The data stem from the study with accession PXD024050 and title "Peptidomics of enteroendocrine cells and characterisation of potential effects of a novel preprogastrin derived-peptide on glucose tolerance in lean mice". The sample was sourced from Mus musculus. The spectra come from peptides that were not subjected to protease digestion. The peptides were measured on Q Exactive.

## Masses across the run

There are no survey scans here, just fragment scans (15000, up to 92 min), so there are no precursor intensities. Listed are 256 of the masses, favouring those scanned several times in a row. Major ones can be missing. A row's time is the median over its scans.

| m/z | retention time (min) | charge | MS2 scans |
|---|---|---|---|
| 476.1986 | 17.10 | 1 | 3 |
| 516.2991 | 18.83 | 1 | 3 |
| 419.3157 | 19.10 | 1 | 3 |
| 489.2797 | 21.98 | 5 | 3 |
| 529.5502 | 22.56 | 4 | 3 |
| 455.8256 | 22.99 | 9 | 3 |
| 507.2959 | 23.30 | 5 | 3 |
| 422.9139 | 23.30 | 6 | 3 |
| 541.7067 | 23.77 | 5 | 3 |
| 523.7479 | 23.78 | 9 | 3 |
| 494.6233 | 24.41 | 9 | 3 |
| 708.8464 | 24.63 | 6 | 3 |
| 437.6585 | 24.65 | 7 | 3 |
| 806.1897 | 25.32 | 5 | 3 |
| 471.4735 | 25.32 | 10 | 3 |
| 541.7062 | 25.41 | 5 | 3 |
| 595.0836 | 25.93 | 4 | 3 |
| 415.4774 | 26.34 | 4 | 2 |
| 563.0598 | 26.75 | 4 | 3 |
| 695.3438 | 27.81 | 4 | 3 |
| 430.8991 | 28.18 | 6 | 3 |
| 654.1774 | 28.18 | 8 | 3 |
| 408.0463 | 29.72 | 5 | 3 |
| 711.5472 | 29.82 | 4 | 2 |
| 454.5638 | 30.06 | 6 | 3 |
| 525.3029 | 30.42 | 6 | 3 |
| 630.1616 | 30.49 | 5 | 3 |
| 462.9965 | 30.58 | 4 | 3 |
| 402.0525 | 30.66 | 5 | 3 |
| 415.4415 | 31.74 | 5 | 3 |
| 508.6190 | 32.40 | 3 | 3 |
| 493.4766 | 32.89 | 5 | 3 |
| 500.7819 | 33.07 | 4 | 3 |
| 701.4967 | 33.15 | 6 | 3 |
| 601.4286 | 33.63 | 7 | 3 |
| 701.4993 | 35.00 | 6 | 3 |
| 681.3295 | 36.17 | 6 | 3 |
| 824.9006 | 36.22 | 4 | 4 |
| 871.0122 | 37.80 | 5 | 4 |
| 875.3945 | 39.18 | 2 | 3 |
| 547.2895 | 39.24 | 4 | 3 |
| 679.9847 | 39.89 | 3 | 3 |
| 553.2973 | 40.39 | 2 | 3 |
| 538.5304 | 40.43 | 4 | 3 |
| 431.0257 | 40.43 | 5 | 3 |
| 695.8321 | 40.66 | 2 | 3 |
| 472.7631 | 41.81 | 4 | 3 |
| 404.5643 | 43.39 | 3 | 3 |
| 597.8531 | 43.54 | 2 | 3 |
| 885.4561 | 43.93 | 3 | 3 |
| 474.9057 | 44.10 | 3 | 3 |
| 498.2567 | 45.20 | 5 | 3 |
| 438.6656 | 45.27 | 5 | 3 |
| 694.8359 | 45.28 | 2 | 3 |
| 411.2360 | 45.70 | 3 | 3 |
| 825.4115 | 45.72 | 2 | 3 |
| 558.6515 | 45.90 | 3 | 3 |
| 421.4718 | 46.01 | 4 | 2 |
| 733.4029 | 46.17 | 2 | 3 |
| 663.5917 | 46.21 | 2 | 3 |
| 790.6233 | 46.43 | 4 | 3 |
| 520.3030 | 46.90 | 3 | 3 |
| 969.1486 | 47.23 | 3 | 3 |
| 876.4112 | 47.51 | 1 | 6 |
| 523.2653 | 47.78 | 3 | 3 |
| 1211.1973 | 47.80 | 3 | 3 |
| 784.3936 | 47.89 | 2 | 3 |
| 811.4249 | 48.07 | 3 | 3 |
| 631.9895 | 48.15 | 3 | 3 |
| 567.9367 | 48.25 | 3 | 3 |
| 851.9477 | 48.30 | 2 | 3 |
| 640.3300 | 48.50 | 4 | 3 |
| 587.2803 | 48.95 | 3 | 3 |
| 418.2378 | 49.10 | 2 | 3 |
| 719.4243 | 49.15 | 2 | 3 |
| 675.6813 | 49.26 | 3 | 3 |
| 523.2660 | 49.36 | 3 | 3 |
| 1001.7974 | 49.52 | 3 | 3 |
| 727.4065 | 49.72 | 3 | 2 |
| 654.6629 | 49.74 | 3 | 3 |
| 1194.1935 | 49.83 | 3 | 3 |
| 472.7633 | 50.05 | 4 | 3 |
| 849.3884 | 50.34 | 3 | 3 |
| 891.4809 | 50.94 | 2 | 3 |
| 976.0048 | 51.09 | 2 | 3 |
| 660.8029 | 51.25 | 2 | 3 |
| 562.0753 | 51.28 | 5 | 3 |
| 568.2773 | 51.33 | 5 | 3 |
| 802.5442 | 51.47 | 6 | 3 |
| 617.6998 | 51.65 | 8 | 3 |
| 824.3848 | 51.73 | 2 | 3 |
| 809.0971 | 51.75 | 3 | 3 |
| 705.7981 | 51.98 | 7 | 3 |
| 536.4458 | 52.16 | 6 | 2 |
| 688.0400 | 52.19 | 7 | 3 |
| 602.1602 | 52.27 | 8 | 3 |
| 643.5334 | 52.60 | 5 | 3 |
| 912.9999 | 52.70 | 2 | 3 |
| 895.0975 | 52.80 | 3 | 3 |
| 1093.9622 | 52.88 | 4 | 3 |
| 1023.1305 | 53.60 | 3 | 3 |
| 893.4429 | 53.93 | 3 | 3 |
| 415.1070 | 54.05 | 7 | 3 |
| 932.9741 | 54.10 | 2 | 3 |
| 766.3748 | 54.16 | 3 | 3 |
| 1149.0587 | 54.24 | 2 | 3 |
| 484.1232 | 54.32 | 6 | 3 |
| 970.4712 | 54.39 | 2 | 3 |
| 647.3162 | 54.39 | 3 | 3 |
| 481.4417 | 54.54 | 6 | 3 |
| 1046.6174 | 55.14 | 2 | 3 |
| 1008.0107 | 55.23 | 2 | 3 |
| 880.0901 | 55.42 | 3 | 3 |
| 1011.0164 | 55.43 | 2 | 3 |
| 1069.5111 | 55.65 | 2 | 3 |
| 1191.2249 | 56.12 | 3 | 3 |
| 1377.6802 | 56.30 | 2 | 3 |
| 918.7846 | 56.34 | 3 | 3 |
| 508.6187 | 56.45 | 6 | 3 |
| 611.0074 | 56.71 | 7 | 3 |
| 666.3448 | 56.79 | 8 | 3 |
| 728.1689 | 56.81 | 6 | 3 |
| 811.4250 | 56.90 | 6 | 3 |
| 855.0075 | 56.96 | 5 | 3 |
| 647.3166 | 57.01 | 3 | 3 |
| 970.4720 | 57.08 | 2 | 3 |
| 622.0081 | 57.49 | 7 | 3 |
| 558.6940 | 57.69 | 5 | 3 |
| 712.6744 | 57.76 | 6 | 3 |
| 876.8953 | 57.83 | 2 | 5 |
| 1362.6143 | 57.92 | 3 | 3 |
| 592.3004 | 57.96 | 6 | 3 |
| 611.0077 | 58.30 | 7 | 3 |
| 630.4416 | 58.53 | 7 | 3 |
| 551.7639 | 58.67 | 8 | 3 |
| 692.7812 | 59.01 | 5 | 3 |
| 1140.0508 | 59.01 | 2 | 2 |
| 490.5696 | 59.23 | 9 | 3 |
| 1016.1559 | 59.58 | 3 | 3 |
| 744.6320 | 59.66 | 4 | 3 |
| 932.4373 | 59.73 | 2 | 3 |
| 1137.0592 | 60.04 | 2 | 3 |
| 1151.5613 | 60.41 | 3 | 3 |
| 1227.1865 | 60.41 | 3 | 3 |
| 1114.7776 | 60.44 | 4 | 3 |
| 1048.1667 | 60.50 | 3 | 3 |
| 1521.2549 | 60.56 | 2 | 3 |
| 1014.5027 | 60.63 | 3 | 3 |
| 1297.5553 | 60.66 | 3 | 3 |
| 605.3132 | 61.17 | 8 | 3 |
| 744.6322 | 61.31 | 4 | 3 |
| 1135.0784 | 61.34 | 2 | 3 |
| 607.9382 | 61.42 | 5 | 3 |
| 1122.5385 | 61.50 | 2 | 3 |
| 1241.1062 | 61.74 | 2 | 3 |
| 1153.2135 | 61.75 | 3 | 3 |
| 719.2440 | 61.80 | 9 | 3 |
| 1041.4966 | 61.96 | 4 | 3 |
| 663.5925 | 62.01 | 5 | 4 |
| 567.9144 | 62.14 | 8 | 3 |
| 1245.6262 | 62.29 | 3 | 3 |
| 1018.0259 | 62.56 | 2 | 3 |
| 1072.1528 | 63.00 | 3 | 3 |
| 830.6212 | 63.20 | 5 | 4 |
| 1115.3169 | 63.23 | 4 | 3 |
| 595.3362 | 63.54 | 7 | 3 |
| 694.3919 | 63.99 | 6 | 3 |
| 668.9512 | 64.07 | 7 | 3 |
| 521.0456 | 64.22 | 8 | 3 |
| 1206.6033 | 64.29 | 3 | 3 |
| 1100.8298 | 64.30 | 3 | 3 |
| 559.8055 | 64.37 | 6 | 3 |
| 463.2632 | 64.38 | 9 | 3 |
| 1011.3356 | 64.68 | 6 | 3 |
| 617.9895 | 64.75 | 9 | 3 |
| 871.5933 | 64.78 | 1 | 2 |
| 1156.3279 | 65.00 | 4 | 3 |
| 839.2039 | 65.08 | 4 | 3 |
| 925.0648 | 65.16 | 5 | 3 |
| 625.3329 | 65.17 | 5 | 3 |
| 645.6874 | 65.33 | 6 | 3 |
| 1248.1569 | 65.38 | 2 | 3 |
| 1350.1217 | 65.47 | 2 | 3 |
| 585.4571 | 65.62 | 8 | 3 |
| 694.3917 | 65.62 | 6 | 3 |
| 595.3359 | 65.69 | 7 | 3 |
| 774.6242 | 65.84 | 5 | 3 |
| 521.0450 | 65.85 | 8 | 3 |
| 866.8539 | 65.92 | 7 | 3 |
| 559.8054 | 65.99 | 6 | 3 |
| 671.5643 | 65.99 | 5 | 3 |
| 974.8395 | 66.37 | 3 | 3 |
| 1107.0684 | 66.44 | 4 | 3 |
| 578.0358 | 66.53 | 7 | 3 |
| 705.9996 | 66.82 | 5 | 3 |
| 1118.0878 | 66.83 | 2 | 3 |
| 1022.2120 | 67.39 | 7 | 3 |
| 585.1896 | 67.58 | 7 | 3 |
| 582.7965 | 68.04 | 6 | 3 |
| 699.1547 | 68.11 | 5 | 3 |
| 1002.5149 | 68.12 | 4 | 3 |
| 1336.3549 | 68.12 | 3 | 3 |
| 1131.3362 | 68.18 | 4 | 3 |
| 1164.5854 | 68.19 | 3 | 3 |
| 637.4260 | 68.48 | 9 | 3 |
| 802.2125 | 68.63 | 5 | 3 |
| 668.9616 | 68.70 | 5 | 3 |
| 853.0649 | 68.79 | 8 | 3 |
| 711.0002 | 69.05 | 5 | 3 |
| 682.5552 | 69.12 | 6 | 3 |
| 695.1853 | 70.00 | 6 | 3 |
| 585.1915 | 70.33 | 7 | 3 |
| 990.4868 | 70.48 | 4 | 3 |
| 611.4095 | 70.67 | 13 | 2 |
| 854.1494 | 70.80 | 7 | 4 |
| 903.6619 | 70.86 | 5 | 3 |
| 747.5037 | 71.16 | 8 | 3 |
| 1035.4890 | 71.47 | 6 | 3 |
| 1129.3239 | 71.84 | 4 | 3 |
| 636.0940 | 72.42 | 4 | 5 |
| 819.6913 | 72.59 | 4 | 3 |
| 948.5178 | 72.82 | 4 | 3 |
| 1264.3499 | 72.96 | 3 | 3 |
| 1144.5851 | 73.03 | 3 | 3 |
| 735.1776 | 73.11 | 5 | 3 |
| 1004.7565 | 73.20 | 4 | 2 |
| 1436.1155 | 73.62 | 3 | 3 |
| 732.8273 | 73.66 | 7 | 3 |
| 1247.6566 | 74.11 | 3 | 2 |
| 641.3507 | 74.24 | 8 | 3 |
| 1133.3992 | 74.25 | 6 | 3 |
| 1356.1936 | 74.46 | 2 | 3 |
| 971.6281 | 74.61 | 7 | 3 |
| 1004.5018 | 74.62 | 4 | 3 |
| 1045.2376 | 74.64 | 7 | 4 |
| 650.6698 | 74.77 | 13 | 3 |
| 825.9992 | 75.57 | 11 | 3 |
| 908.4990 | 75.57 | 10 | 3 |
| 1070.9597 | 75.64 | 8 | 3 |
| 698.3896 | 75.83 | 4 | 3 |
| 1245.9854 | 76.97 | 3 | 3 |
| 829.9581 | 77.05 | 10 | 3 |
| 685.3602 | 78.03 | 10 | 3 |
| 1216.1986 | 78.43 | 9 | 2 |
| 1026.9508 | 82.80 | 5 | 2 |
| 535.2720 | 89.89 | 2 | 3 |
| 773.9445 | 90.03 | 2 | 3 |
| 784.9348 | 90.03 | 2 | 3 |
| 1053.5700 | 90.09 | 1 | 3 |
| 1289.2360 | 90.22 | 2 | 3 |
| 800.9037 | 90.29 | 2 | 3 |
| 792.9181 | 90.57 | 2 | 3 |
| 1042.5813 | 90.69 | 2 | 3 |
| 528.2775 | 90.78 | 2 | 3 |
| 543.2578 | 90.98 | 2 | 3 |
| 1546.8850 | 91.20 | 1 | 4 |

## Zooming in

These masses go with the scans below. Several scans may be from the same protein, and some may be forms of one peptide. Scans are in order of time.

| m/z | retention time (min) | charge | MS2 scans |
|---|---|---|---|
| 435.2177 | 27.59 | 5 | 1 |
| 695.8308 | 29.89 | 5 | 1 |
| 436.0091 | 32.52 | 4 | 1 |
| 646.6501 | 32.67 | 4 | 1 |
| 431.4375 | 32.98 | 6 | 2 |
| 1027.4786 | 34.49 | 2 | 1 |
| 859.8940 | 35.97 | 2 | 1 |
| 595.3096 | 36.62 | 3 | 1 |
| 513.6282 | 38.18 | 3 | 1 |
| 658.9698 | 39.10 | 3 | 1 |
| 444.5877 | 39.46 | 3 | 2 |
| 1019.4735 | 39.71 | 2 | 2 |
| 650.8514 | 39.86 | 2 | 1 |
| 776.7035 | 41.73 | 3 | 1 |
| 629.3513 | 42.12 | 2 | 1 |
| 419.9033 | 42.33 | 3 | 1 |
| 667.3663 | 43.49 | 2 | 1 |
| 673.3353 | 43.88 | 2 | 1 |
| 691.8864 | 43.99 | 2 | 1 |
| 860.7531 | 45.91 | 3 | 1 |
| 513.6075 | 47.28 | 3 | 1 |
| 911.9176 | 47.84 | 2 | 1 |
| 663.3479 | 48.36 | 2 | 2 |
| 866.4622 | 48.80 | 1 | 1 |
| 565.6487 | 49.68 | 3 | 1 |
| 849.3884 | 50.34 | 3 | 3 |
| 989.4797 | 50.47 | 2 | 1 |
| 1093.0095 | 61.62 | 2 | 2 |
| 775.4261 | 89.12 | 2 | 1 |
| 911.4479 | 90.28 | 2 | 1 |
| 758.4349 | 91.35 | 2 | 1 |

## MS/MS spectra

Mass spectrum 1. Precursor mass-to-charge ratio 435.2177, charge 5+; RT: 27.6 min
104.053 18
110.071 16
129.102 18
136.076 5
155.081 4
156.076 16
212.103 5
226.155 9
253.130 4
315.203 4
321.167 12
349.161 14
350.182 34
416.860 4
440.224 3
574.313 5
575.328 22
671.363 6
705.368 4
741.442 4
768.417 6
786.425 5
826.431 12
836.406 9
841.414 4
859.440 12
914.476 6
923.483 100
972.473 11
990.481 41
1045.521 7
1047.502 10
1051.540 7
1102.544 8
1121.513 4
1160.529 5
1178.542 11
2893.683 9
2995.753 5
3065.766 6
Annotated peaks: y1+ +H (156.076), y2+ +P (253.130), y3+ +P (350.182), y5+ +PK (575.328), y8+ +GGH (826.431), y9+ +P (923.483), y11+ +GA (1051.540), b10+ (836.406), b12+ +PG (990.481), b13+ +M (1121.513), b14+ +G (1178.542), b14-H2O+ (1160.529), int(PG) (155.081), int(PGG) (212.103), int(PK) (226.155), int(PGGH) (349.161), int(PGGHPK) (574.313), immonium M (104.053), immonium H (110.071)
Top candidate: MPGGPKPGGGPGMGAPGGHPKPPH [90%]

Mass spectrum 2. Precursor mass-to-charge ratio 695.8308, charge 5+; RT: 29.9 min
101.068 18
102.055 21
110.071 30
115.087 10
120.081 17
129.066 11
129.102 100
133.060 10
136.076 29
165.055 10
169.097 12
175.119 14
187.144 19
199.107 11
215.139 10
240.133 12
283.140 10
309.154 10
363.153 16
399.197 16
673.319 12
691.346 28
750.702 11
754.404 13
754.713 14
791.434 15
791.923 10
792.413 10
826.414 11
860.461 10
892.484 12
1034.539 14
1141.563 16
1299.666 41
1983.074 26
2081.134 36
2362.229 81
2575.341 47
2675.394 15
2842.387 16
Annotated peaks: none
Top candidate: not identified

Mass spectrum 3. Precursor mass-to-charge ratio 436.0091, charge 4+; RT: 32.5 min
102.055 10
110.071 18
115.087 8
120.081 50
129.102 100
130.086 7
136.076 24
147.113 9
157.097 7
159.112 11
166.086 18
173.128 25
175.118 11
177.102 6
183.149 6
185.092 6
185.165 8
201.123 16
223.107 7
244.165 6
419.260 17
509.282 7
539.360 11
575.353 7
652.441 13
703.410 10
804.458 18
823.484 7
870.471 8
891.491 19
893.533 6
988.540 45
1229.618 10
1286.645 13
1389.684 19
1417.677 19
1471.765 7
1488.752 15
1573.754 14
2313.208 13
Annotated peaks: y1+ +K (147.113), y4+ +GSK (419.260), y6+ +GV (575.353), y8+ +GA (703.410), y9+ +T (804.458), y10+ +S (891.491), y11+ +P (988.540), b2+ +SL (201.123), b5+ +KPI (539.360), b6+ +L (652.441), y1-H2O+ (129.102), y1-NH3+ (130.086), a2+ (173.128)
Top candidate: SLKPILTPSTGAGVGSKK [99%]

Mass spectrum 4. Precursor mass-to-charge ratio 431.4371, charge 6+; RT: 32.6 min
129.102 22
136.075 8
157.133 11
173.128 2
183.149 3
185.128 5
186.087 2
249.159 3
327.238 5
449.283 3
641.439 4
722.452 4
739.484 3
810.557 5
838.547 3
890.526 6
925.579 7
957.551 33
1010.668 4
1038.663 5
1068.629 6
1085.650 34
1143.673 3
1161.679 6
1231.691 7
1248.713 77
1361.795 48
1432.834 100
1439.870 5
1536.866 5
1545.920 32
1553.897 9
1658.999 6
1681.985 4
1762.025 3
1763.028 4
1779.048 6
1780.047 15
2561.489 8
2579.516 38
Annotated peaks: y8+ (957.551), y9+ +K (1085.650), y10+ +Y (1248.713), y11+ +L (1361.795), y12+ +A (1432.834), y13+ +L (1545.920), y14+ +L (1658.999), b3+ +KVV (327.238), b7+ (739.484), b8+ +V (838.547), b9+ +S (925.579), b10+ +L (1038.663), y9-NH3+ (1068.629), y10-NH3+ (1231.691), b7-NH3+ (722.452), a8+ (810.557), a10+ (1010.668), int(LA-CO) (157.133), int(LA) (185.128), int(AN) (186.087), immonium Y (136.075)
Top candidate: KVVKVANVSLLALYKGKKERPRS [90%]

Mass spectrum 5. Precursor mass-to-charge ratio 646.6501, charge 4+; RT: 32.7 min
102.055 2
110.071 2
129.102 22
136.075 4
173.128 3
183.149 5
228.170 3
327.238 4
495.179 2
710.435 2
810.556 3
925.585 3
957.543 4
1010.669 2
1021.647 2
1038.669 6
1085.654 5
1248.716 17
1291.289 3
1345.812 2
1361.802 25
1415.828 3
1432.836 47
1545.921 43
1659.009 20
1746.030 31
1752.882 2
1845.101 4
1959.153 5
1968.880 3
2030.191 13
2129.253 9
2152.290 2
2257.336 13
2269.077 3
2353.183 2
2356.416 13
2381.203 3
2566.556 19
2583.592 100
Same neutral mass as scan 4, at another charge and at about the same time. Shared peaks include scan 4's b9+, b10+, y9+, y10+, y11+, y12+, y13+ and y14+.
Annotated peaks: y9+ (1085.654), y10+ +Y (1248.716), y11+ +L (1361.802), y12+ +A (1432.836), y13+ +L (1545.921), y14+ +L (1659.009), y15+ +S (1746.030), y16+ +V (1845.101), y17+ +N (1959.153), y18+ +A (2030.191), y19+ +V (2129.253), y20+ +K (2257.336), y21+ +V (2356.416), b2+ +KV (228.170), b3+ +V (327.238), b9+ (925.585), b10+ +L (1038.669), y12-NH3+ (1415.828), b10-NH3+ (1021.647), a10+ (1010.669), prec+ (2583.592), immonium E (102.055), immonium Y (136.075)
Top candidate: KVVKVANVSLLALYKGKKERPRS [99%]

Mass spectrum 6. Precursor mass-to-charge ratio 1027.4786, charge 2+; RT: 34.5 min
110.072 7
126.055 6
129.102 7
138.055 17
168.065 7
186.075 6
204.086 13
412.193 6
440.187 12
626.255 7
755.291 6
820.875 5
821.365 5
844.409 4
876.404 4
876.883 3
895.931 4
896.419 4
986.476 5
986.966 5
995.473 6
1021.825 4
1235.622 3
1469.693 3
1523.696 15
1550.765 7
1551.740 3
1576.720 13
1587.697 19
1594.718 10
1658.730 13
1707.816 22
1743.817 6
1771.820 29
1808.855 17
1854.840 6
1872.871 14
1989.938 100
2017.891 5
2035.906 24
Annotated peaks: y15++ (876.404), b5+ (440.187), b7+ +GE (626.255), b8+ +E (755.291), b15+ (1587.697), b16+ +A (1658.730), b17+ +L (1771.820), b18+ +T (1872.871), y14-CH4SO+ (1550.765), y15-CH4SO++ (844.409), b15-CH4SO+ (1523.696), b16-H2O++ (820.875), b16-NH3++ (821.365), b17-CH4SO+ (1707.816), b18-CH4SO+ (1808.855), b18-H2O+ (1854.840), a5+ (412.193), a17+ (1743.817), prec-CH4SO++ (995.473), immonium H (110.072)
Top candidate: SSGAHGEEGSARM[+15.9949]WKALTY [85%] / other [15%]

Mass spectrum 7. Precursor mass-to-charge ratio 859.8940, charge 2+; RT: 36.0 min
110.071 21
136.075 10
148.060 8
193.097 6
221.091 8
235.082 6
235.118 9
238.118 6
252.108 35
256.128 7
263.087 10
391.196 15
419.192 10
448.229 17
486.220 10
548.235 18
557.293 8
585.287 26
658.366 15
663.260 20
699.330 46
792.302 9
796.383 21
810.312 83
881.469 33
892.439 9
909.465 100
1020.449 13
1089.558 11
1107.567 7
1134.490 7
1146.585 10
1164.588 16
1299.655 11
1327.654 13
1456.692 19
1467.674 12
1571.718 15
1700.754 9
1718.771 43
Annotated peaks: y1+ +E (148.060), y2+ +D (263.087), y7+ (810.312), y9+ +PL (1020.449), y10+ +N (1134.490), y13+ +PHV (1467.674), b2+ +HN (252.108), b4+ +PH (486.220), b5+ +V (585.287), b6+ +N (699.330), b7+ +P (796.383), b8+ +L (909.465), b10+ +PT (1107.567), b11+ +G (1164.588), b12+ +Y (1327.654), b13+ +E (1456.692), b14+ +D (1571.718), y7-H2O+ (792.302), b2-NH3+ (235.082), b8-NH3+ (892.439), b10-H2O+ (1089.558), b11-H2O+ (1146.585), a5+ (557.293), a8+ (881.469), a12+ (1299.655), prec+ (1718.771), int(GY-CO) (193.097), int(GY) (221.091), int(PH) (235.118), int(PTG-H2O) (238.118), int(PTG) (256.128), int(PTGY) (419.192), int(NPHV) (448.229), int(PTGYE) (548.235), int(PHVNPL) (658.366), int(PTGYED) (663.260), immonium H (110.071), immonium Y (136.075)
Top candidate: HNPHVNPLPTGYEDE [99%]

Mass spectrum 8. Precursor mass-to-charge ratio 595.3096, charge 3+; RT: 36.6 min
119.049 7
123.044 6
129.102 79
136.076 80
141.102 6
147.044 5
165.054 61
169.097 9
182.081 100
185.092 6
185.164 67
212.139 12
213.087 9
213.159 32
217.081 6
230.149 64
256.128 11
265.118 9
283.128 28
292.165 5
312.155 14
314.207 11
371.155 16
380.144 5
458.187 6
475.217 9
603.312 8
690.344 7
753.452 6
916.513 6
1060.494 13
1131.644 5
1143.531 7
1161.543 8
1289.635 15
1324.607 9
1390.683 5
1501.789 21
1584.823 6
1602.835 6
Annotated peaks: y1+ +Y (182.081), y2+ +T (283.128), b2+ +VI (213.159), b3+ +T (314.207), b7+ (753.452), b8+ +Y (916.513), b10+ +KS (1131.644), b14+ (1501.789), b15+ +T (1602.835), y2-H2O+ (265.118), y3-H2O+ (380.144), y12-H2O+ (1324.607), b15-H2O+ (1584.823), a2+ (185.164), int(PA-CO) (141.102), int(PA) (169.097), int(SP) (185.092), int(TK-H2O) (212.139), int(PD) (213.087), int(DT) (217.081), int(TK) (230.149), int(SPA) (256.128), int(YK) (292.165), int(PDV) (312.155), int(PASD) (371.155), int(PDVY) (475.217), int(PDVYK) (603.312), int(PDVYKS) (690.344), immonium Y (136.076)
Top candidate: VITKPDVYKSPASDTY [90%]

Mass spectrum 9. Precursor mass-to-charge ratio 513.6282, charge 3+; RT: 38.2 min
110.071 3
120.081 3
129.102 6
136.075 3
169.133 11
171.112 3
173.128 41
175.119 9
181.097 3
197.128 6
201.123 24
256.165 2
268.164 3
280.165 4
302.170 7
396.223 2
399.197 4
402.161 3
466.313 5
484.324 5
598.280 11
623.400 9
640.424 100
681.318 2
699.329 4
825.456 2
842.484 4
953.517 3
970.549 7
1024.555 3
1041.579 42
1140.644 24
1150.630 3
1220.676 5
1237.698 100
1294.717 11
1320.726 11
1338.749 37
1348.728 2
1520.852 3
Annotated peaks: y1+ +R (175.119), y5+ (640.424), y7+ +SD (842.484), y8+ +Q (970.549), y9+ +A (1041.579), y10+ +V (1140.644), y11+ +P (1237.698), y12+ +T (1338.749), b2+ +SL (201.123), b3+ +T (302.170), y5-NH3+ (623.400), y7-NH3+ (825.456), y8-NH3+ (953.517), y9-NH3+ (1024.555), y11-NH3+ (1220.676), y12-H2O+ (1320.726), a2+ (173.128), int(PV-CO) (169.133), int(VA) (171.112), int(PV) (197.128), int(PVA) (268.164), int(PVAQ) (396.223), int(AQSD) (402.161), int(PLVR) (466.313), int(PVAQSD) (598.280)
Top candidate: SLTPVAQSDPLVRR [99%]

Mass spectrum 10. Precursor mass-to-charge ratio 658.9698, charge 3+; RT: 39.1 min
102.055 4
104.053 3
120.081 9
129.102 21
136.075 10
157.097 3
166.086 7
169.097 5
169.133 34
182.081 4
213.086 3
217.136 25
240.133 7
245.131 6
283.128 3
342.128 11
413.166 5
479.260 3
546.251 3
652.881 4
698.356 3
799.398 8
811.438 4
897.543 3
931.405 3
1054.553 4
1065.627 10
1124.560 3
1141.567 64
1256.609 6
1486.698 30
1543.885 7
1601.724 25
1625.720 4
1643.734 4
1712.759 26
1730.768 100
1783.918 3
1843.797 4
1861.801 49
Annotated peaks: y6+ (546.251), y8+ +PR (799.398), y11+ +DWR (1256.609), y13+ +TE (1486.698), y14+ +D (1601.724), y15+ +E (1730.768), y16+ +M (1861.801), y16++ (931.405), b2+ +LM (245.131), y10-NH3+ (1124.560), y15-H2O+ (1712.759), y16-H2O+ (1843.797), a2+ (217.136), immonium E (102.055), immonium M (104.053)
Top candidate: LMEDTEDWRPRPGTGQS [99%]

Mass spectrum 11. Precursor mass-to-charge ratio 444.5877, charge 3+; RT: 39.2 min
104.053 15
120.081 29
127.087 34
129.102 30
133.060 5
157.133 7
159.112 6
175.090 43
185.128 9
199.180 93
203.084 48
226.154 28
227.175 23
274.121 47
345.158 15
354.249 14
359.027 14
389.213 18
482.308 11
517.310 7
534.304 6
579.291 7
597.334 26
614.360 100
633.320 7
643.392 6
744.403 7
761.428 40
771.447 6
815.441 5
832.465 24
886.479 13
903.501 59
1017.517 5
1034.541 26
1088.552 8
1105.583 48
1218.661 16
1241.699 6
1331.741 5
Annotated peaks: y1+ +N (133.060), y3+ +KQ (389.213), y4+ +K (517.310), y5+ +P (614.360), y6+ +F (761.428), y7+ +A (832.465), y8+ +A (903.501), y9+ +M (1034.541), y10+ +A (1105.583), y11+ +L (1218.661), b2+ +LL (227.175), b8+ (815.441), y5-NH3+ (597.334), y6-NH3+ (744.403), y8-NH3+ (886.479), y9-NH3+ (1017.517), y10-NH3+ (1088.552), a2+ (199.180), prec+ (1331.741), int(LA-CO) (157.133), int(AM-CO) (175.090), int(LA) (185.128), int(AM) (203.084), int(PK) (226.154), int(AMA) (274.121), int(AMAA) (345.158), int(PKK) (354.249), int(PKKQ) (482.308), immonium M (104.053), immonium F (120.081)
Top candidate: LLAMAAFPKKQN [99%]

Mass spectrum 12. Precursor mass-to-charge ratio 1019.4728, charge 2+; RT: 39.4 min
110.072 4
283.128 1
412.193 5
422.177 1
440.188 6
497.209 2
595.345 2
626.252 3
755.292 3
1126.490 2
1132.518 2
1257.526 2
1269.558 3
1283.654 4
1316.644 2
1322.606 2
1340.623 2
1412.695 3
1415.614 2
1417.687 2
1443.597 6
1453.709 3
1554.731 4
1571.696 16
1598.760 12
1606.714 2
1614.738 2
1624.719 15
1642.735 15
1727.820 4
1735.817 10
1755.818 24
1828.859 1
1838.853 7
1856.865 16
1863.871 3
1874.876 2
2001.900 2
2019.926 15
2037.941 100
Relative to scan 6, this peptide measures about 16.01 Da lighter. Shared peaks include that scan's b5+, b7+ and b8+. Shifted by that mass: scan 6's b15+ to 1571.696, b16+ to 1642.735, b17+ to 1755.818, b18+ to 1856.865.
Annotated peaks: y2+ +TY (283.128), y5+ +KAL (595.345), y11+ (1283.654), y12+ +E (1412.695), y14+ +GE (1598.760), y15+ +H (1735.817), y17+ +GA (1863.871), b5+ (440.188), b6+ +G (497.209), b7+ +E (626.252), b8+ +E (755.292), b12+ (1126.490), b13+ +M (1257.526), b14+ +W (1443.597), b15+ +K (1571.696), b16+ +A (1642.735), b17+ +L (1755.818), b18+ +T (1856.865), b5-H2O+ (422.177), b16-H2O+ (1624.719), b18-H2O+ (1838.853), a5+ (412.193), a14+ (1415.614), a16+ (1614.738), a17+ (1727.820), prec+ (2037.941), immonium H (110.072)
Top candidate: SSGAHGEEGSARMWKALTY [99%]

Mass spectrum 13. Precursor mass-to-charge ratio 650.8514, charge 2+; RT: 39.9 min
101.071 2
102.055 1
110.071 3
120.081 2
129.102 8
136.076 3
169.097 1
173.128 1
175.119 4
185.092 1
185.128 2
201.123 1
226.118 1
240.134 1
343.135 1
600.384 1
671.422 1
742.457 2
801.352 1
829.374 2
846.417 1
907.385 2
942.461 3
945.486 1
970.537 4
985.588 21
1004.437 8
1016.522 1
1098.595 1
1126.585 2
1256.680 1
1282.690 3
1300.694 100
Annotated peaks: y1+ +R (175.119), y6+ (600.384), y7+ +A (671.422), y8+ +A (742.457), y10+ +SR (985.588), b9+ (829.374), b10+ +L (942.461), b12+ +LA (1126.585), a12+ (1098.595), prec+ (1300.694)
Top candidate: [+42.0106]-GTDSRAAGALLAR [99%]

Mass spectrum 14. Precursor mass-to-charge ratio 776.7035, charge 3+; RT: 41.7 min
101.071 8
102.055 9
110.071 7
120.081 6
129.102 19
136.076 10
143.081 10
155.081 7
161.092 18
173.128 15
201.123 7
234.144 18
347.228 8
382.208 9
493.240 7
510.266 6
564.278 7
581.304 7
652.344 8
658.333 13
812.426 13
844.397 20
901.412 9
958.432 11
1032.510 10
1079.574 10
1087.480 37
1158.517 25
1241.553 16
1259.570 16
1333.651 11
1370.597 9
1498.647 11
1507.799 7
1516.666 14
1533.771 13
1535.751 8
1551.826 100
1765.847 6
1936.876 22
Annotated peaks: y2+ +AA (161.092), y10+ (812.426), b5+ (658.333), b7+ +GE (844.397), b8+ +G (901.412), b9+ +G (958.432), b10+ +E (1087.480), b11+ +A (1158.517), b12+ +T (1259.570), b14+ +EQ (1516.666), y2-H2O+ (143.081), b12-H2O+ (1241.553), b13-H2O+ (1370.597), b14-H2O+ (1498.647), b19-H2O+ (1936.876), int(PG) (155.081), int(PGLN) (382.208), int(PGLNGA) (510.266), immonium Q (101.071), immonium E (102.055)
Top candidate: RLQMEGEGGEATEQPGLNGAAAAA [90%]

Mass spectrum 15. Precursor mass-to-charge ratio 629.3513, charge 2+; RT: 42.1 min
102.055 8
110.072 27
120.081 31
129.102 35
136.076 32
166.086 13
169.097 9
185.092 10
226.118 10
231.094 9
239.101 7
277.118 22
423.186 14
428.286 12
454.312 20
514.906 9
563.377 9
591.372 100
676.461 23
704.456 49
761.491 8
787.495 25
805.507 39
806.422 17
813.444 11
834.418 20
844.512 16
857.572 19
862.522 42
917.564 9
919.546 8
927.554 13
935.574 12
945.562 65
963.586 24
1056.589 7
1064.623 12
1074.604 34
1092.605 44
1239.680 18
Annotated peaks: y1+ +F (166.086), b4+ (454.312), b5+ +H (591.372), b6+ +L (704.456), b7+ +T (805.507), b8+ +G (862.522), b9+ +T (963.586), b10+ +E (1092.605), y2-H2O+ (277.118), b7-H2O+ (787.495), b8-H2O+ (844.512), b9-H2O+ (945.562), b10-H2O+ (1074.604), a5+ (563.377), a6+ (676.461), a9+ (935.574), a10+ (1064.623), immonium E (102.055), immonium H (110.072), immonium F (120.081)
Top candidate: RILAHLTGTEF [99%]

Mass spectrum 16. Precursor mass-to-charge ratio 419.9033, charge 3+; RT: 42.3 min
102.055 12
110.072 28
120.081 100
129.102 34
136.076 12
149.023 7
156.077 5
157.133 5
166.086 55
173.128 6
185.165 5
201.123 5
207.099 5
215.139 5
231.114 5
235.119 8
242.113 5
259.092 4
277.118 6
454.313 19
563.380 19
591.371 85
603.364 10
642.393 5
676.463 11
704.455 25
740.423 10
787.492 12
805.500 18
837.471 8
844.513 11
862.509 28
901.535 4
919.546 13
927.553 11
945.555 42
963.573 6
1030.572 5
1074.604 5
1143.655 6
Same neutral mass as scan 15, at another charge and at about the same time. Recurring here: that scan's b4+, b5+, b6+, b7+, b9+ and y1+.
Annotated peaks: y1+ +F (166.086), b4+ (454.313), b5+ +H (591.371), b6+ +L (704.455), b7+ +T (805.500), b9+ +GT (963.573), y2-H2O+ (277.118), b7-H2O+ (787.492), b8-H2O+ (844.513), b9-H2O+ (945.555), b10-H2O+ (1074.604), a5+ (563.380), a6+ (676.463), int(LT) (215.139), immonium E (102.055), immonium H (110.072), immonium F (120.081)
Top candidate: RILAHLTGTEF [99%]

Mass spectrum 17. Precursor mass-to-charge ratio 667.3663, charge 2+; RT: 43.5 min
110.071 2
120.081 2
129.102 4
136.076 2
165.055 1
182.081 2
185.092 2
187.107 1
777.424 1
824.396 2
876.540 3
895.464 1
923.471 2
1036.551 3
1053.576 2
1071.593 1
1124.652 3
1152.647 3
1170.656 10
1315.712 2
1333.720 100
Annotated peaks: y1+ +Y (182.081), y7+ (876.540), b2+ +[+42.0106]-AA (185.092), b10+ (1053.576), b11+ +V (1152.647), b8-NH3+ (824.396), b9-NH3+ (923.471), b10-NH3+ (1036.551), a11+ (1124.652), prec+ (1333.720), immonium Y (136.076)
Top candidate: [+42.0106]-AASGEARRVLVY [90%]

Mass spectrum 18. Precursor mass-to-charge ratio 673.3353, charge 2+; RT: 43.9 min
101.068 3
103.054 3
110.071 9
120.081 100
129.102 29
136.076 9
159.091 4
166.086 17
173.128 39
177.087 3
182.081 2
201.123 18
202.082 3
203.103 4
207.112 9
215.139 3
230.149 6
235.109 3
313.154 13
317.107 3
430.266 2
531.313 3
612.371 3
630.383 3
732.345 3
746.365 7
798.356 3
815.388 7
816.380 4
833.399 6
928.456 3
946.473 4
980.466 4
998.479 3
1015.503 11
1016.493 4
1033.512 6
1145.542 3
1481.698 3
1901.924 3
Annotated peaks: y1+ +F (166.086), y2+ +F (313.154), y10+ (1145.542), b2+ +TV (201.123), b4+ +TK (430.266), b5+ +T (531.313), b6+ +V (630.383), b9+ +SND (946.473), b10+ +S (1033.512), b6-H2O+ (612.371), b10-H2O+ (1015.503), b10-NH3+ (1016.493), a2+ (173.128), int(SN) (202.082), int(SF-CO) (207.112), int(TK) (230.149), int(SF) (235.109), int(SND) (317.107), immonium F (120.081)
Top candidate: TVTKTVSNDSFF [99%]

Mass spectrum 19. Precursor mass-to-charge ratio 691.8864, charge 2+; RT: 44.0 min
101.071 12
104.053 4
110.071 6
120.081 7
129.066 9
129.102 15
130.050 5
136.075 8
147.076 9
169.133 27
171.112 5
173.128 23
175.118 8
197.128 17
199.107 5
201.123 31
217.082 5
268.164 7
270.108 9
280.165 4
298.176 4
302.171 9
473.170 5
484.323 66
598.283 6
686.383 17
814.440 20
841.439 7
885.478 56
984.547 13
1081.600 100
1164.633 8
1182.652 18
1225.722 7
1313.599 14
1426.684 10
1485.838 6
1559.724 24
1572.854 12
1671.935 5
Compared with scan 9, this peptide measures about 156.10 Da lighter. The peaks in common include that scan's b2+, b3+ and y1+. Moved by the same mass: scan 9's y5+ to 484.323 (y4+ here), y7+ to 686.383 (y6+ here), y8+ to 814.440 (y7+ here), y9+ to 885.478 (y8+ here), y10+ to 984.547 (y9+ here).
Annotated peaks: y1+ +R (175.118), y4+ +PLV (484.323), y6+ +SD (686.383), y7+ +Q (814.440), y8+ +A (885.478), y9+ +V (984.547), y10+ +P (1081.600), y11+ +T (1182.652), b2+ +SL (201.123), b3+ +T (302.171), y11-H2O+ (1164.633), a2+ (173.128), int(PV-CO) (169.133), int(VA) (171.112), int(PV) (197.128), int(TP) (199.107), int(PVA) (268.164), int(TPV-H2O) (280.165), int(TPV) (298.176), int(PVAQSD) (598.283), immonium Q (101.071)
Top candidate: SLTPVAQSDPLVR [99%]

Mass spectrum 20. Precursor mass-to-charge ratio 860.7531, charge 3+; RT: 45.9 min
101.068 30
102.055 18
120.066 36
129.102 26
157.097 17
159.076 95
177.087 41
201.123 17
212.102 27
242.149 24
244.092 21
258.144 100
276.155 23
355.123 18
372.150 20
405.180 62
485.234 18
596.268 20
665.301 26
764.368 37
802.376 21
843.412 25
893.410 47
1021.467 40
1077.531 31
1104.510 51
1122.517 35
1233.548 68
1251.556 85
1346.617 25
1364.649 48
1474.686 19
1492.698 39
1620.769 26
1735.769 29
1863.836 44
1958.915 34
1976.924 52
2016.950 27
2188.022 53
Annotated peaks: y1+ +T (120.066), y2+ +G (177.087), y3+ +V (276.155), b6+ (665.301), b7+ +V (764.368), b8+ +E (893.410), b9+ +Q (1021.467), b10+ +T (1122.517), b11+ +E (1251.556), b12+ +L (1364.649), b13+ +Q (1492.698), b14+ +Q (1620.769), b15+ +D (1735.769), b16+ +Q (1863.836), b17+ +L (1976.924), y1-H2O+ (102.055), y2-H2O+ (159.076), y3-H2O+ (258.144), b10-H2O+ (1104.510), b11-H2O+ (1233.548), b12-H2O+ (1346.617), b13-H2O+ (1474.686), b14-NH3++ (802.376), b17-H2O+ (1958.915), b19-H2O+ (2188.022), int(VG-CO) (129.102), int(VG) (157.097), int(TV) (201.123), int(LQ) (242.149), int(QD) (244.092), int(QQD) (372.150), int(QVEQ) (485.234)
Top candidate: SSQPHQVEQTELQQDQLQTVVGT [99%]

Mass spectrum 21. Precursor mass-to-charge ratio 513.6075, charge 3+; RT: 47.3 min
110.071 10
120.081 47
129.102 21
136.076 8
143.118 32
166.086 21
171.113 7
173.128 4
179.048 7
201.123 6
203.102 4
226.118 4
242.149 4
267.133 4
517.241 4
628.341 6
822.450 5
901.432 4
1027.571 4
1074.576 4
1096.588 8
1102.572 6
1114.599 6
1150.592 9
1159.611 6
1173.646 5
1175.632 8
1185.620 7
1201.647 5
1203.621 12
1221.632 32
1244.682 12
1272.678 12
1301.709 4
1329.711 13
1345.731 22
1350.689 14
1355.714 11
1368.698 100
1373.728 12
Annotated peaks: y1+ +F (166.086), y2+ +T (267.133), y8+ (822.450), y11+ +GRD (1150.592), y12+ +A (1221.632), y13+ +F (1368.698), b2+ +GI (171.113), b12+ (1201.647), b13+ +A (1272.678), b14+ +T (1373.728), y12-H2O+ (1203.621), y13-H2O+ (1350.689), b14-H2O+ (1355.714), a2+ (143.118), a12+ (1173.646), a13+ (1244.682), a14+ (1345.731), int(GLA) (242.149), immonium F (120.081)
Top candidate: GIFAGRDASRGLATF [99%]

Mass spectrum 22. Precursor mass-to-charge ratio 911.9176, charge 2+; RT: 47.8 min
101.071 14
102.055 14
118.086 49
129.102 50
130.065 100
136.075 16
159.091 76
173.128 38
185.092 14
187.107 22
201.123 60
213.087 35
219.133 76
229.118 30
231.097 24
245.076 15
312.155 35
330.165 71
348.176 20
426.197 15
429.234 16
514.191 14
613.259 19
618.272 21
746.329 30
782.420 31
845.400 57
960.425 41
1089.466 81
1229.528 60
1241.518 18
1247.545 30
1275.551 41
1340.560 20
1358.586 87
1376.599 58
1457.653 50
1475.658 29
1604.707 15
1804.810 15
Annotated peaks: y1+ +V (118.086), y2+ +T (219.133), y3+ +E (348.176), b6+ (618.272), b7+ +Q (746.329), b8+ +V (845.400), b9+ +D (960.425), b10+ +E (1089.466), b11+ +W (1275.551), b12+ +T (1376.599), b13+ +V (1475.658), b14+ +E (1604.707), y2-H2O+ (201.123), y3-H2O+ (330.165), y4-H2O+ (429.234), b12-H2O+ (1358.586), b13-H2O+ (1457.653), a11+ (1247.545), int(ET-H2O) (213.087), int(VE) (229.118), int(ET) (231.097), int(DE) (245.076), immonium Q (101.071), immonium E (102.055), immonium W (159.091)
Top candidate: SSGEKEQVDEWTVETV [99%]

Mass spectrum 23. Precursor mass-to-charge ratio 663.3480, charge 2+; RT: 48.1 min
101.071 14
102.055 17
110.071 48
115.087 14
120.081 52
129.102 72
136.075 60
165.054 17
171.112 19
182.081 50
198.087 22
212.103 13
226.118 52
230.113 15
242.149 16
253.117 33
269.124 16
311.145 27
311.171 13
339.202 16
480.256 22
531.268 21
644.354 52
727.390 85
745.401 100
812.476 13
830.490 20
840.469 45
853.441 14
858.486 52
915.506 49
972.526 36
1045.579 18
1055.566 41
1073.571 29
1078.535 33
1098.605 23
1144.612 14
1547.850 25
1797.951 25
Annotated peaks: y1+ +Y (182.081), y2+ +A (253.117), b5+ (531.268), b6+ +L (644.354), b7+ +T (745.401), b8+ +L (858.486), b9+ +G (915.506), b10+ +G (972.526), b11+ +T (1073.571), b12+ +A (1144.612), b7-H2O+ (727.390), b8-H2O+ (840.469), b11-H2O+ (1055.566), a8+ (830.490), a11+ (1045.579), int(LG) (171.112), int(GTA-H2O) (212.103), int(GTA) (230.113), immonium Y (136.075)
Top candidate: RATMALTLGGTAY [99%]

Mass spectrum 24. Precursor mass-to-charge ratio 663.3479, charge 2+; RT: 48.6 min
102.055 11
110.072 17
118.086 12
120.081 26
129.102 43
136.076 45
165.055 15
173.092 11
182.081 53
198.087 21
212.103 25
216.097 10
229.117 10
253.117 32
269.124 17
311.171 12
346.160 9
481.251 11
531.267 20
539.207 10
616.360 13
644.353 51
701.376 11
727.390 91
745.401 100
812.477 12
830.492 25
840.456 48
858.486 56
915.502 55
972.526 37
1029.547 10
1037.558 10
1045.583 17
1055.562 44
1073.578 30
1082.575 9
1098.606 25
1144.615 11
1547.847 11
The same precursor as scan 23. Recurring here: that scan's b7+, b8+, b9+, b10+, b11+, b12+, y1+ and y2+.
Annotated peaks: y1+ +Y (182.081), y2+ +A (253.117), b5+ (531.267), b6+ +L (644.353), b7+ +T (745.401), b8+ +L (858.486), b9+ +G (915.502), b10+ +G (972.526), b11+ +T (1073.578), b12+ +A (1144.615), b7-H2O+ (727.390), b11-H2O+ (1055.562), a6+ (616.360), a8+ (830.492), a11+ (1045.583), int(AT) (173.092), int(GGT-H2O) (198.087), int(GGT) (216.097), immonium Y (136.076)
Top candidate: RATMALTLGGTAY [99%]

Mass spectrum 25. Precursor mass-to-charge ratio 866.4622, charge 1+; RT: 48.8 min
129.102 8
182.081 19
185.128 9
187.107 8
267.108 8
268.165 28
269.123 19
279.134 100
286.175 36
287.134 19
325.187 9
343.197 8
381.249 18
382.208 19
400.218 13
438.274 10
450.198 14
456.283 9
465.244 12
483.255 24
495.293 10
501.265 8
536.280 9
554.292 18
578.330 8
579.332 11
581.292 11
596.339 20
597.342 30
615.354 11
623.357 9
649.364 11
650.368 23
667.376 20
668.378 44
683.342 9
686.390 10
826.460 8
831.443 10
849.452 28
Compared with scan 24, this peptide measures about 459.23 Da lighter. The peaks in common include that scan's y1+. Shifted by that mass: that scan's b6+ to 185.128 (b2+ here), b7+ to 286.175 (b3+ here), b9+ to 456.283 (b5+ here).
Annotated peaks: y1+ +Y (182.081), y6+ (581.292), b2+ +AL (185.128), b3+ +T (286.175), b5+ +LG (456.283), y5-H2O+ (450.198), b4-H2O+ (381.249), b5-H2O+ (438.274), b6-H2O+ (495.293), b7-H2O+ (596.339), b8-H2O+ (667.376), int(GGTA) (287.134)
Top candidate: ALTLGGTAY [95%]

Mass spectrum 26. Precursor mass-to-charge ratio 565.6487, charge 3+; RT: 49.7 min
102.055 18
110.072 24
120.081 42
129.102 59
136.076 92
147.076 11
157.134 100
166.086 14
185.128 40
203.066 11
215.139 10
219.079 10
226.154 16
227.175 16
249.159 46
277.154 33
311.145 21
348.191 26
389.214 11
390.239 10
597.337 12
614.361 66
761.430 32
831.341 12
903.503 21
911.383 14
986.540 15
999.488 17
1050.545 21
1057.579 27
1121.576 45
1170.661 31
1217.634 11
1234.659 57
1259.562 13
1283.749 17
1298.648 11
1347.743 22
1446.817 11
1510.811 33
Compared with scan 11, this peptide measures about 363.18 Da heavier. Recurring here: scan 11's y3+, y5+, y6+ and y8+.
Annotated peaks: y3+ +KQN (389.214), y5+ +PK (614.361), y6+ +F (761.430), y8+ +AA (903.503), y9+ +M[+15.9949] (1050.545), y10+ +A (1121.576), y11+ +L (1234.659), y12+ +L (1347.743), y13+ +Y (1510.811), b2+ +AI (185.128), b3+ +Y (348.191), y5-NH3+ (597.337), y9-CH4SO+ (986.540), y10-CH4SO+ (1057.579), y11-CH4SO+ (1170.661), y11-NH3+ (1217.634), y12-CH4SO+ (1283.749), y13-CH4SO+ (1446.817), a2+ (157.134), int(AM[+15.9949]) (219.079), int(PK) (226.154), int(LL) (227.175), int(IY-CO) (249.159), int(IY) (277.154), int(IYL) (390.239), immonium F (120.081), immonium Y (136.076)
Top candidate: AIYLLAM[+15.9949]AAFPKKQN [99%]

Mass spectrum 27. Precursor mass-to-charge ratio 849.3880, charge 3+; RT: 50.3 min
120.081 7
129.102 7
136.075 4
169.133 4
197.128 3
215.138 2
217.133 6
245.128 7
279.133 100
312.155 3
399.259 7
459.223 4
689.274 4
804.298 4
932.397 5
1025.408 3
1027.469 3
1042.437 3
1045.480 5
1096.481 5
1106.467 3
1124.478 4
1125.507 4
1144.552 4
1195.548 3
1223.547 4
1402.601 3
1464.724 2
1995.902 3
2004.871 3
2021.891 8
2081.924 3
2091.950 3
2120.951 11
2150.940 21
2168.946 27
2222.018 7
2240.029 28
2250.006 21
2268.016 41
Annotated peaks: y2+ +PY (279.133), y9+ (1125.507), y12+ +GGY (1402.601), b2+ +FP (245.128), b4+ +VD (459.223), b6+ +DD (689.274), b7+ +D (804.298), b8+ +K (932.397), b9+ +I (1045.480), b10+ +V (1144.552), b18+ (2081.924), b19+ +S (2168.946), b20+ +V (2268.016), b9-H2O+ (1027.469), b19-H2O+ (2150.940), b20-H2O+ (2250.006), a2+ (217.133), a20+ (2240.029), int(PV-CO) (169.133), int(PV) (197.128), int(PVD) (312.155), immonium F (120.081), immonium Y (136.075)
Top candidate: FPVDDDDKIVGGYTC[+57.0215]RENSVPY [99%]

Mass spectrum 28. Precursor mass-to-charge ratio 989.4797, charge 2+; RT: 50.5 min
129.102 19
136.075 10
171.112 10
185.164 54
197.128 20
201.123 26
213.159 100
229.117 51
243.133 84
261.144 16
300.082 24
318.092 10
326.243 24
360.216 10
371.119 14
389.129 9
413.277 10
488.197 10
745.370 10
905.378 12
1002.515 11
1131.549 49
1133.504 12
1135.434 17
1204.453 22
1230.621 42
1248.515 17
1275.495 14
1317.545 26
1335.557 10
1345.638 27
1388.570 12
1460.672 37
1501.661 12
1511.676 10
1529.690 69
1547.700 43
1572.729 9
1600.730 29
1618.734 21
Annotated peaks: y2+ +EL (261.144), y3+ +V (360.216), b2+ +VL (213.159), b3+ +I (326.243), b4+ +S (413.277), b10+ (1002.515), b11+ +E (1131.549), b12+ +V (1230.621), b13+ +D (1345.638), b14+ +D (1460.672), b15+ +S (1547.700), b16+ +A (1618.734), y2-H2O+ (243.133), b15-H2O+ (1529.690), b16-H2O+ (1600.730), a2+ (185.164), int(AV) (171.112), int(IS) (201.123), int(EV) (229.117), int(SDD-H2O) (300.082), int(SDD) (318.092), int(DDSA) (389.129)
Top candidate: VLISSGKSDDEVDDSAVEL [99%]

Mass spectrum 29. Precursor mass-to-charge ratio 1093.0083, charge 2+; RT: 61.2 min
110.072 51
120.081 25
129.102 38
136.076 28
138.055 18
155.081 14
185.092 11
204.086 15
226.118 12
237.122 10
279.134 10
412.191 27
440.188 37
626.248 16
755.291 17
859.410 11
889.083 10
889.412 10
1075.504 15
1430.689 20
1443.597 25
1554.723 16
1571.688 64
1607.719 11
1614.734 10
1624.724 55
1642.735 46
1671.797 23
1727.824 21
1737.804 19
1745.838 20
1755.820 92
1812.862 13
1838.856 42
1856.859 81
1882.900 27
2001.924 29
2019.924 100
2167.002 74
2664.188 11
Relative to scan 12, this peptide measures about 147.07 Da heavier. The peaks in common include that scan's b5+, b7+, b8+, b14+, b15+, b16+, b17+ and b18+. Shifted by that mass: scan 12's y14+ to 1745.838 (y15+ here), y15+ to 1882.900 (y16+ here).
Annotated peaks: y15+ (1745.838), y16+ +H (1882.900), b5+ (440.188), b7+ +GE (626.248), b8+ +E (755.291), b14+ (1443.597), b15+ +K (1571.688), b16+ +A (1642.735), b17+ +L (1755.820), b18+ +T (1856.859), b19+ +Y (2019.924), y3-H2O+ (412.191), y14-NH3+ (1671.797), y15-H2O+ (1727.824), b16-H2O+ (1624.724), b17-H2O+ (1737.804), b18-H2O+ (1838.856), b19-H2O+ (2001.924), a16+ (1614.734), immonium H (110.072), immonium F (120.081), immonium Y (136.076)
Top candidate: SSGAHGEEGSARMWKALTYF [99%]

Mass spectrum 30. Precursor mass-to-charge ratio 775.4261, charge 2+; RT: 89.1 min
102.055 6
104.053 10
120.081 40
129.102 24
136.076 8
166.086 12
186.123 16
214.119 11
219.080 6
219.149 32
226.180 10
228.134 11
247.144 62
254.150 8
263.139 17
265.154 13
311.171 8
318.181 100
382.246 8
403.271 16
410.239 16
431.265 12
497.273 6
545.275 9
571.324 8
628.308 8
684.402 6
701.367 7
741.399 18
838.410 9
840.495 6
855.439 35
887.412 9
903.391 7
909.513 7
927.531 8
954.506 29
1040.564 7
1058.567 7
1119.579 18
Annotated peaks: y1+ +F (166.086), y2+ +V (265.154), y11+ (1119.579), b2+ +FV (247.144), b3+ +A (318.181), b4+ +L (431.265), b7+ +PGV (684.402), b9+ +GV (840.495), b10+ +S (927.531), b11+ +M (1058.567), b10-H2O+ (909.513), b11-H2O+ (1040.564), a2+ (219.149), a4+ (403.271), int(NV-CO) (186.123), int(NV) (214.119), int(SM) (219.080), int(LN) (228.134), int(PGV) (254.150), int(PGVG) (311.171), int(PGVGV) (410.239), int(PGVGVS) (497.273), immonium M (104.053), immonium F (120.081)
Top candidate: FVALPGVGVSMLNVF [99%]

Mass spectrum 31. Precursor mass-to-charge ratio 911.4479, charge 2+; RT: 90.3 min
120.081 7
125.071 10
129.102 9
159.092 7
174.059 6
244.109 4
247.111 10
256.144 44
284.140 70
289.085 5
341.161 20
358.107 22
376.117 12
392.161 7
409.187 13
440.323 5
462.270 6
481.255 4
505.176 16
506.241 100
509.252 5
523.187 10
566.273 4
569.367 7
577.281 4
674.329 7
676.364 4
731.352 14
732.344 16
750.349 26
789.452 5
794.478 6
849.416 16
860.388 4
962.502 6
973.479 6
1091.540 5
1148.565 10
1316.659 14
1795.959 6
Annotated peaks: y3+ +WGF (409.187), y4+ +P (506.241), y5+ +A (577.281), y6+ +P (674.329), y7+ +G (731.352), y8+ +E (860.388), y9+ +L (973.479), b1+ +[+42.0106]-M (174.059), b2+ +D (289.085), b3+ +S (376.117), b4+ +F (523.187), b6+ +KV (750.349), b7+ +V (849.416), b8+ +L (962.502), b9+ +E (1091.540), b10+ +G (1148.565), b12+ +PA (1316.659), b3-H2O+ (358.107), b4-H2O+ (505.176), b6-H2O+ (732.344), b10-NH3++ (566.273), int(WG) (244.109), int(PW-CO) (256.144), int(PW) (284.140), int(PWG) (341.161), int(KVVL) (440.323), int(SFKV) (462.270), int(PAPWG) (509.252), immonium F (120.081), immonium W (159.092)
Top candidate: [+42.0106]-MDSFKVVLEGPAPWGF [99%]

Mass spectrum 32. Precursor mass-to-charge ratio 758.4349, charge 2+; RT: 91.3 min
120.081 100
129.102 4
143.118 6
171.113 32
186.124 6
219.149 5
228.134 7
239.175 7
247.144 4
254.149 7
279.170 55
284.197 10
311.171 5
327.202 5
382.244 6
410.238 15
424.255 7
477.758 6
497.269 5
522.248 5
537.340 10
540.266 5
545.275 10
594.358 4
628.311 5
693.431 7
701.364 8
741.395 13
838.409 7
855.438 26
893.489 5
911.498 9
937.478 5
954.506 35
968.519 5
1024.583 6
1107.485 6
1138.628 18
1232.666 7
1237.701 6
Annotated peaks: y2+ +FL (279.170), y12+ (1232.666), b2+ +VA (171.113), b3+ +L (284.197), b6+ +PGV (537.340), b7+ +G (594.358), b8+ +V (693.431), b10+ +SM (911.498), b11+ +L (1024.583), b12+ +N (1138.628), b13+ +V (1237.701), b10-H2O+ (893.489), a2+ (143.118), int(VF-CO) (219.149), int(LN) (228.134), int(VF) (247.144), int(PGV) (254.149), int(PGVG) (311.171), int(LNV) (327.202), int(PGVGV) (410.238), int(PGVGVS) (497.269), immonium F (120.081)
Top candidate: VALPGVGVSMLNVFL [99%]

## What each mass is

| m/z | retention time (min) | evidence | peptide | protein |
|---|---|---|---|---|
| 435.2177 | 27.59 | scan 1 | MPGGPKPGGGPGMGAPGGHPKPPH | Sfpq |
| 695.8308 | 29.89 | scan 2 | not assigned | - |
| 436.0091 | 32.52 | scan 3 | SLKPILTPSTGAGVGSKK | Col6a3 |
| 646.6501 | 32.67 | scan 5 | KVVKVANVSLLALYKGKKERPRS | Rps23 |
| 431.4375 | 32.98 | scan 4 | KVVKVANVSLLALYKGKKERPRS | Rps23 |
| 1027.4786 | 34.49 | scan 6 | SSGAHGEEGSARM[+15.9949]WKALTY | Cox6a1 |
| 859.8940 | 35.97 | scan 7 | HNPHVNPLPTGYEDE | Cox6a1 |
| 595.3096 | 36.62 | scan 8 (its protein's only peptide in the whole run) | VITKPDVYKSPASDTY | Naca (rests on one peptide) |
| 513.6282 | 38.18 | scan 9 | SLTPVAQSDPLVRR | Caprin1 |
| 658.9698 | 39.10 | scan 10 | LMEDTEDWRPRPGTGQS | Pdlim7 |
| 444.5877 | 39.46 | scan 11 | LLAMAAFPKKQN | Cox7a2 |
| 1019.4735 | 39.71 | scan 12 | SSGAHGEEGSARMWKALTY | Cox6a1 |
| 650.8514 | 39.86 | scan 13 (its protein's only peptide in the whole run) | [+42.0106]-GTDSRAAGALLAR | Gclm (rests on one peptide) |
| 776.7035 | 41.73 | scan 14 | RLQMEGEGGEATEQPGLNGAAAAA | Efhd2 |
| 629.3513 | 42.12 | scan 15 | RILAHLTGTEF | Pdlim7 |
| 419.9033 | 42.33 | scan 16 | RILAHLTGTEF | Pdlim7 |
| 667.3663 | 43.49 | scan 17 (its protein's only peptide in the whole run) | [+42.0106]-AASGEARRVLVY | Qdpr (rests on one peptide) |
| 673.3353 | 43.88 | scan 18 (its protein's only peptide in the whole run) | TVTKTVSNDSFF | Nap1l1 (rests on one peptide) |
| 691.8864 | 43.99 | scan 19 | SLTPVAQSDPLVR | Caprin1 |
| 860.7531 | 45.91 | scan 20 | SSQPHQVEQTELQQDQLQTVVGT | Caprin1 |
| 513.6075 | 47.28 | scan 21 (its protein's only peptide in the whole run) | GIFAGRDASRGLATF | Pgrmc2 (rests on one peptide) |
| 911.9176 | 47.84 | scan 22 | SSGEKEQVDEWTVETV | Caprin1 |
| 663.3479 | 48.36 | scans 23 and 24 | RATMALTLGGTAY | Cox7a2 |
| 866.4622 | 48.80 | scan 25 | ALTLGGTAY | Cox7a2 |
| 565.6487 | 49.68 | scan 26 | AIYLLAM[+15.9949]AAFPKKQN | Cox7a2 |
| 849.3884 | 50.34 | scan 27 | FPVDDDDKIVGGYTC[+57.0215]RENSVPY | Try4 |
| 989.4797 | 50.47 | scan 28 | VLISSGKSDDEVDDSAVEL | Col6a3 |
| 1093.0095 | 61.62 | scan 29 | SSGAHGEEGSARMWKALTYF | Cox6a1 |
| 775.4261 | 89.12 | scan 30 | FVALPGVGVSMLNVF | Cox6a1 |
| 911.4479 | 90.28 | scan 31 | [+42.0106]-MDSFKVVLEGPAPWGF | Pdlim7 |
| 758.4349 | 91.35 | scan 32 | VALPGVGVSMLNVFL | Cox6a1 |

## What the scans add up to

- Scans 3 and 28: 2 peptides of Collagen alpha-3(VI) chain (Col6a3, E9PWQ3). These scans cover residues 1212-1229 and 1338-1356 of its 3284 residues.
- Scans 6, 7, 12, 29, 30 and 32: 5 peptides of Cytochrome c oxidase subunit 6A1, mitochondrial (Cox6a1, P43024). These scans cover residues 27-61 and 97-111 of its 111 residues.
- Scans 9, 19, 20 and 22: 4 peptides of Caprin-1 (Caprin1, Q60865). These scans cover residues 304-319, 341-354 and 548-570 of its 707 residues.
- Scans 10, 15, 16 and 31: 3 peptides of PDZ and LIM domain protein 7 (Pdlim7, Q3TJD7). These scans cover residues 1-16, 148-164 and 168-178 of its 457 residues.
- Scans 11, 23, 24, 25 and 26: 4 peptides of Cytochrome c oxidase subunit 7A2, mitochondrial (Cox7a2, P48771). These scans cover residues 56-83 of its 83 residues.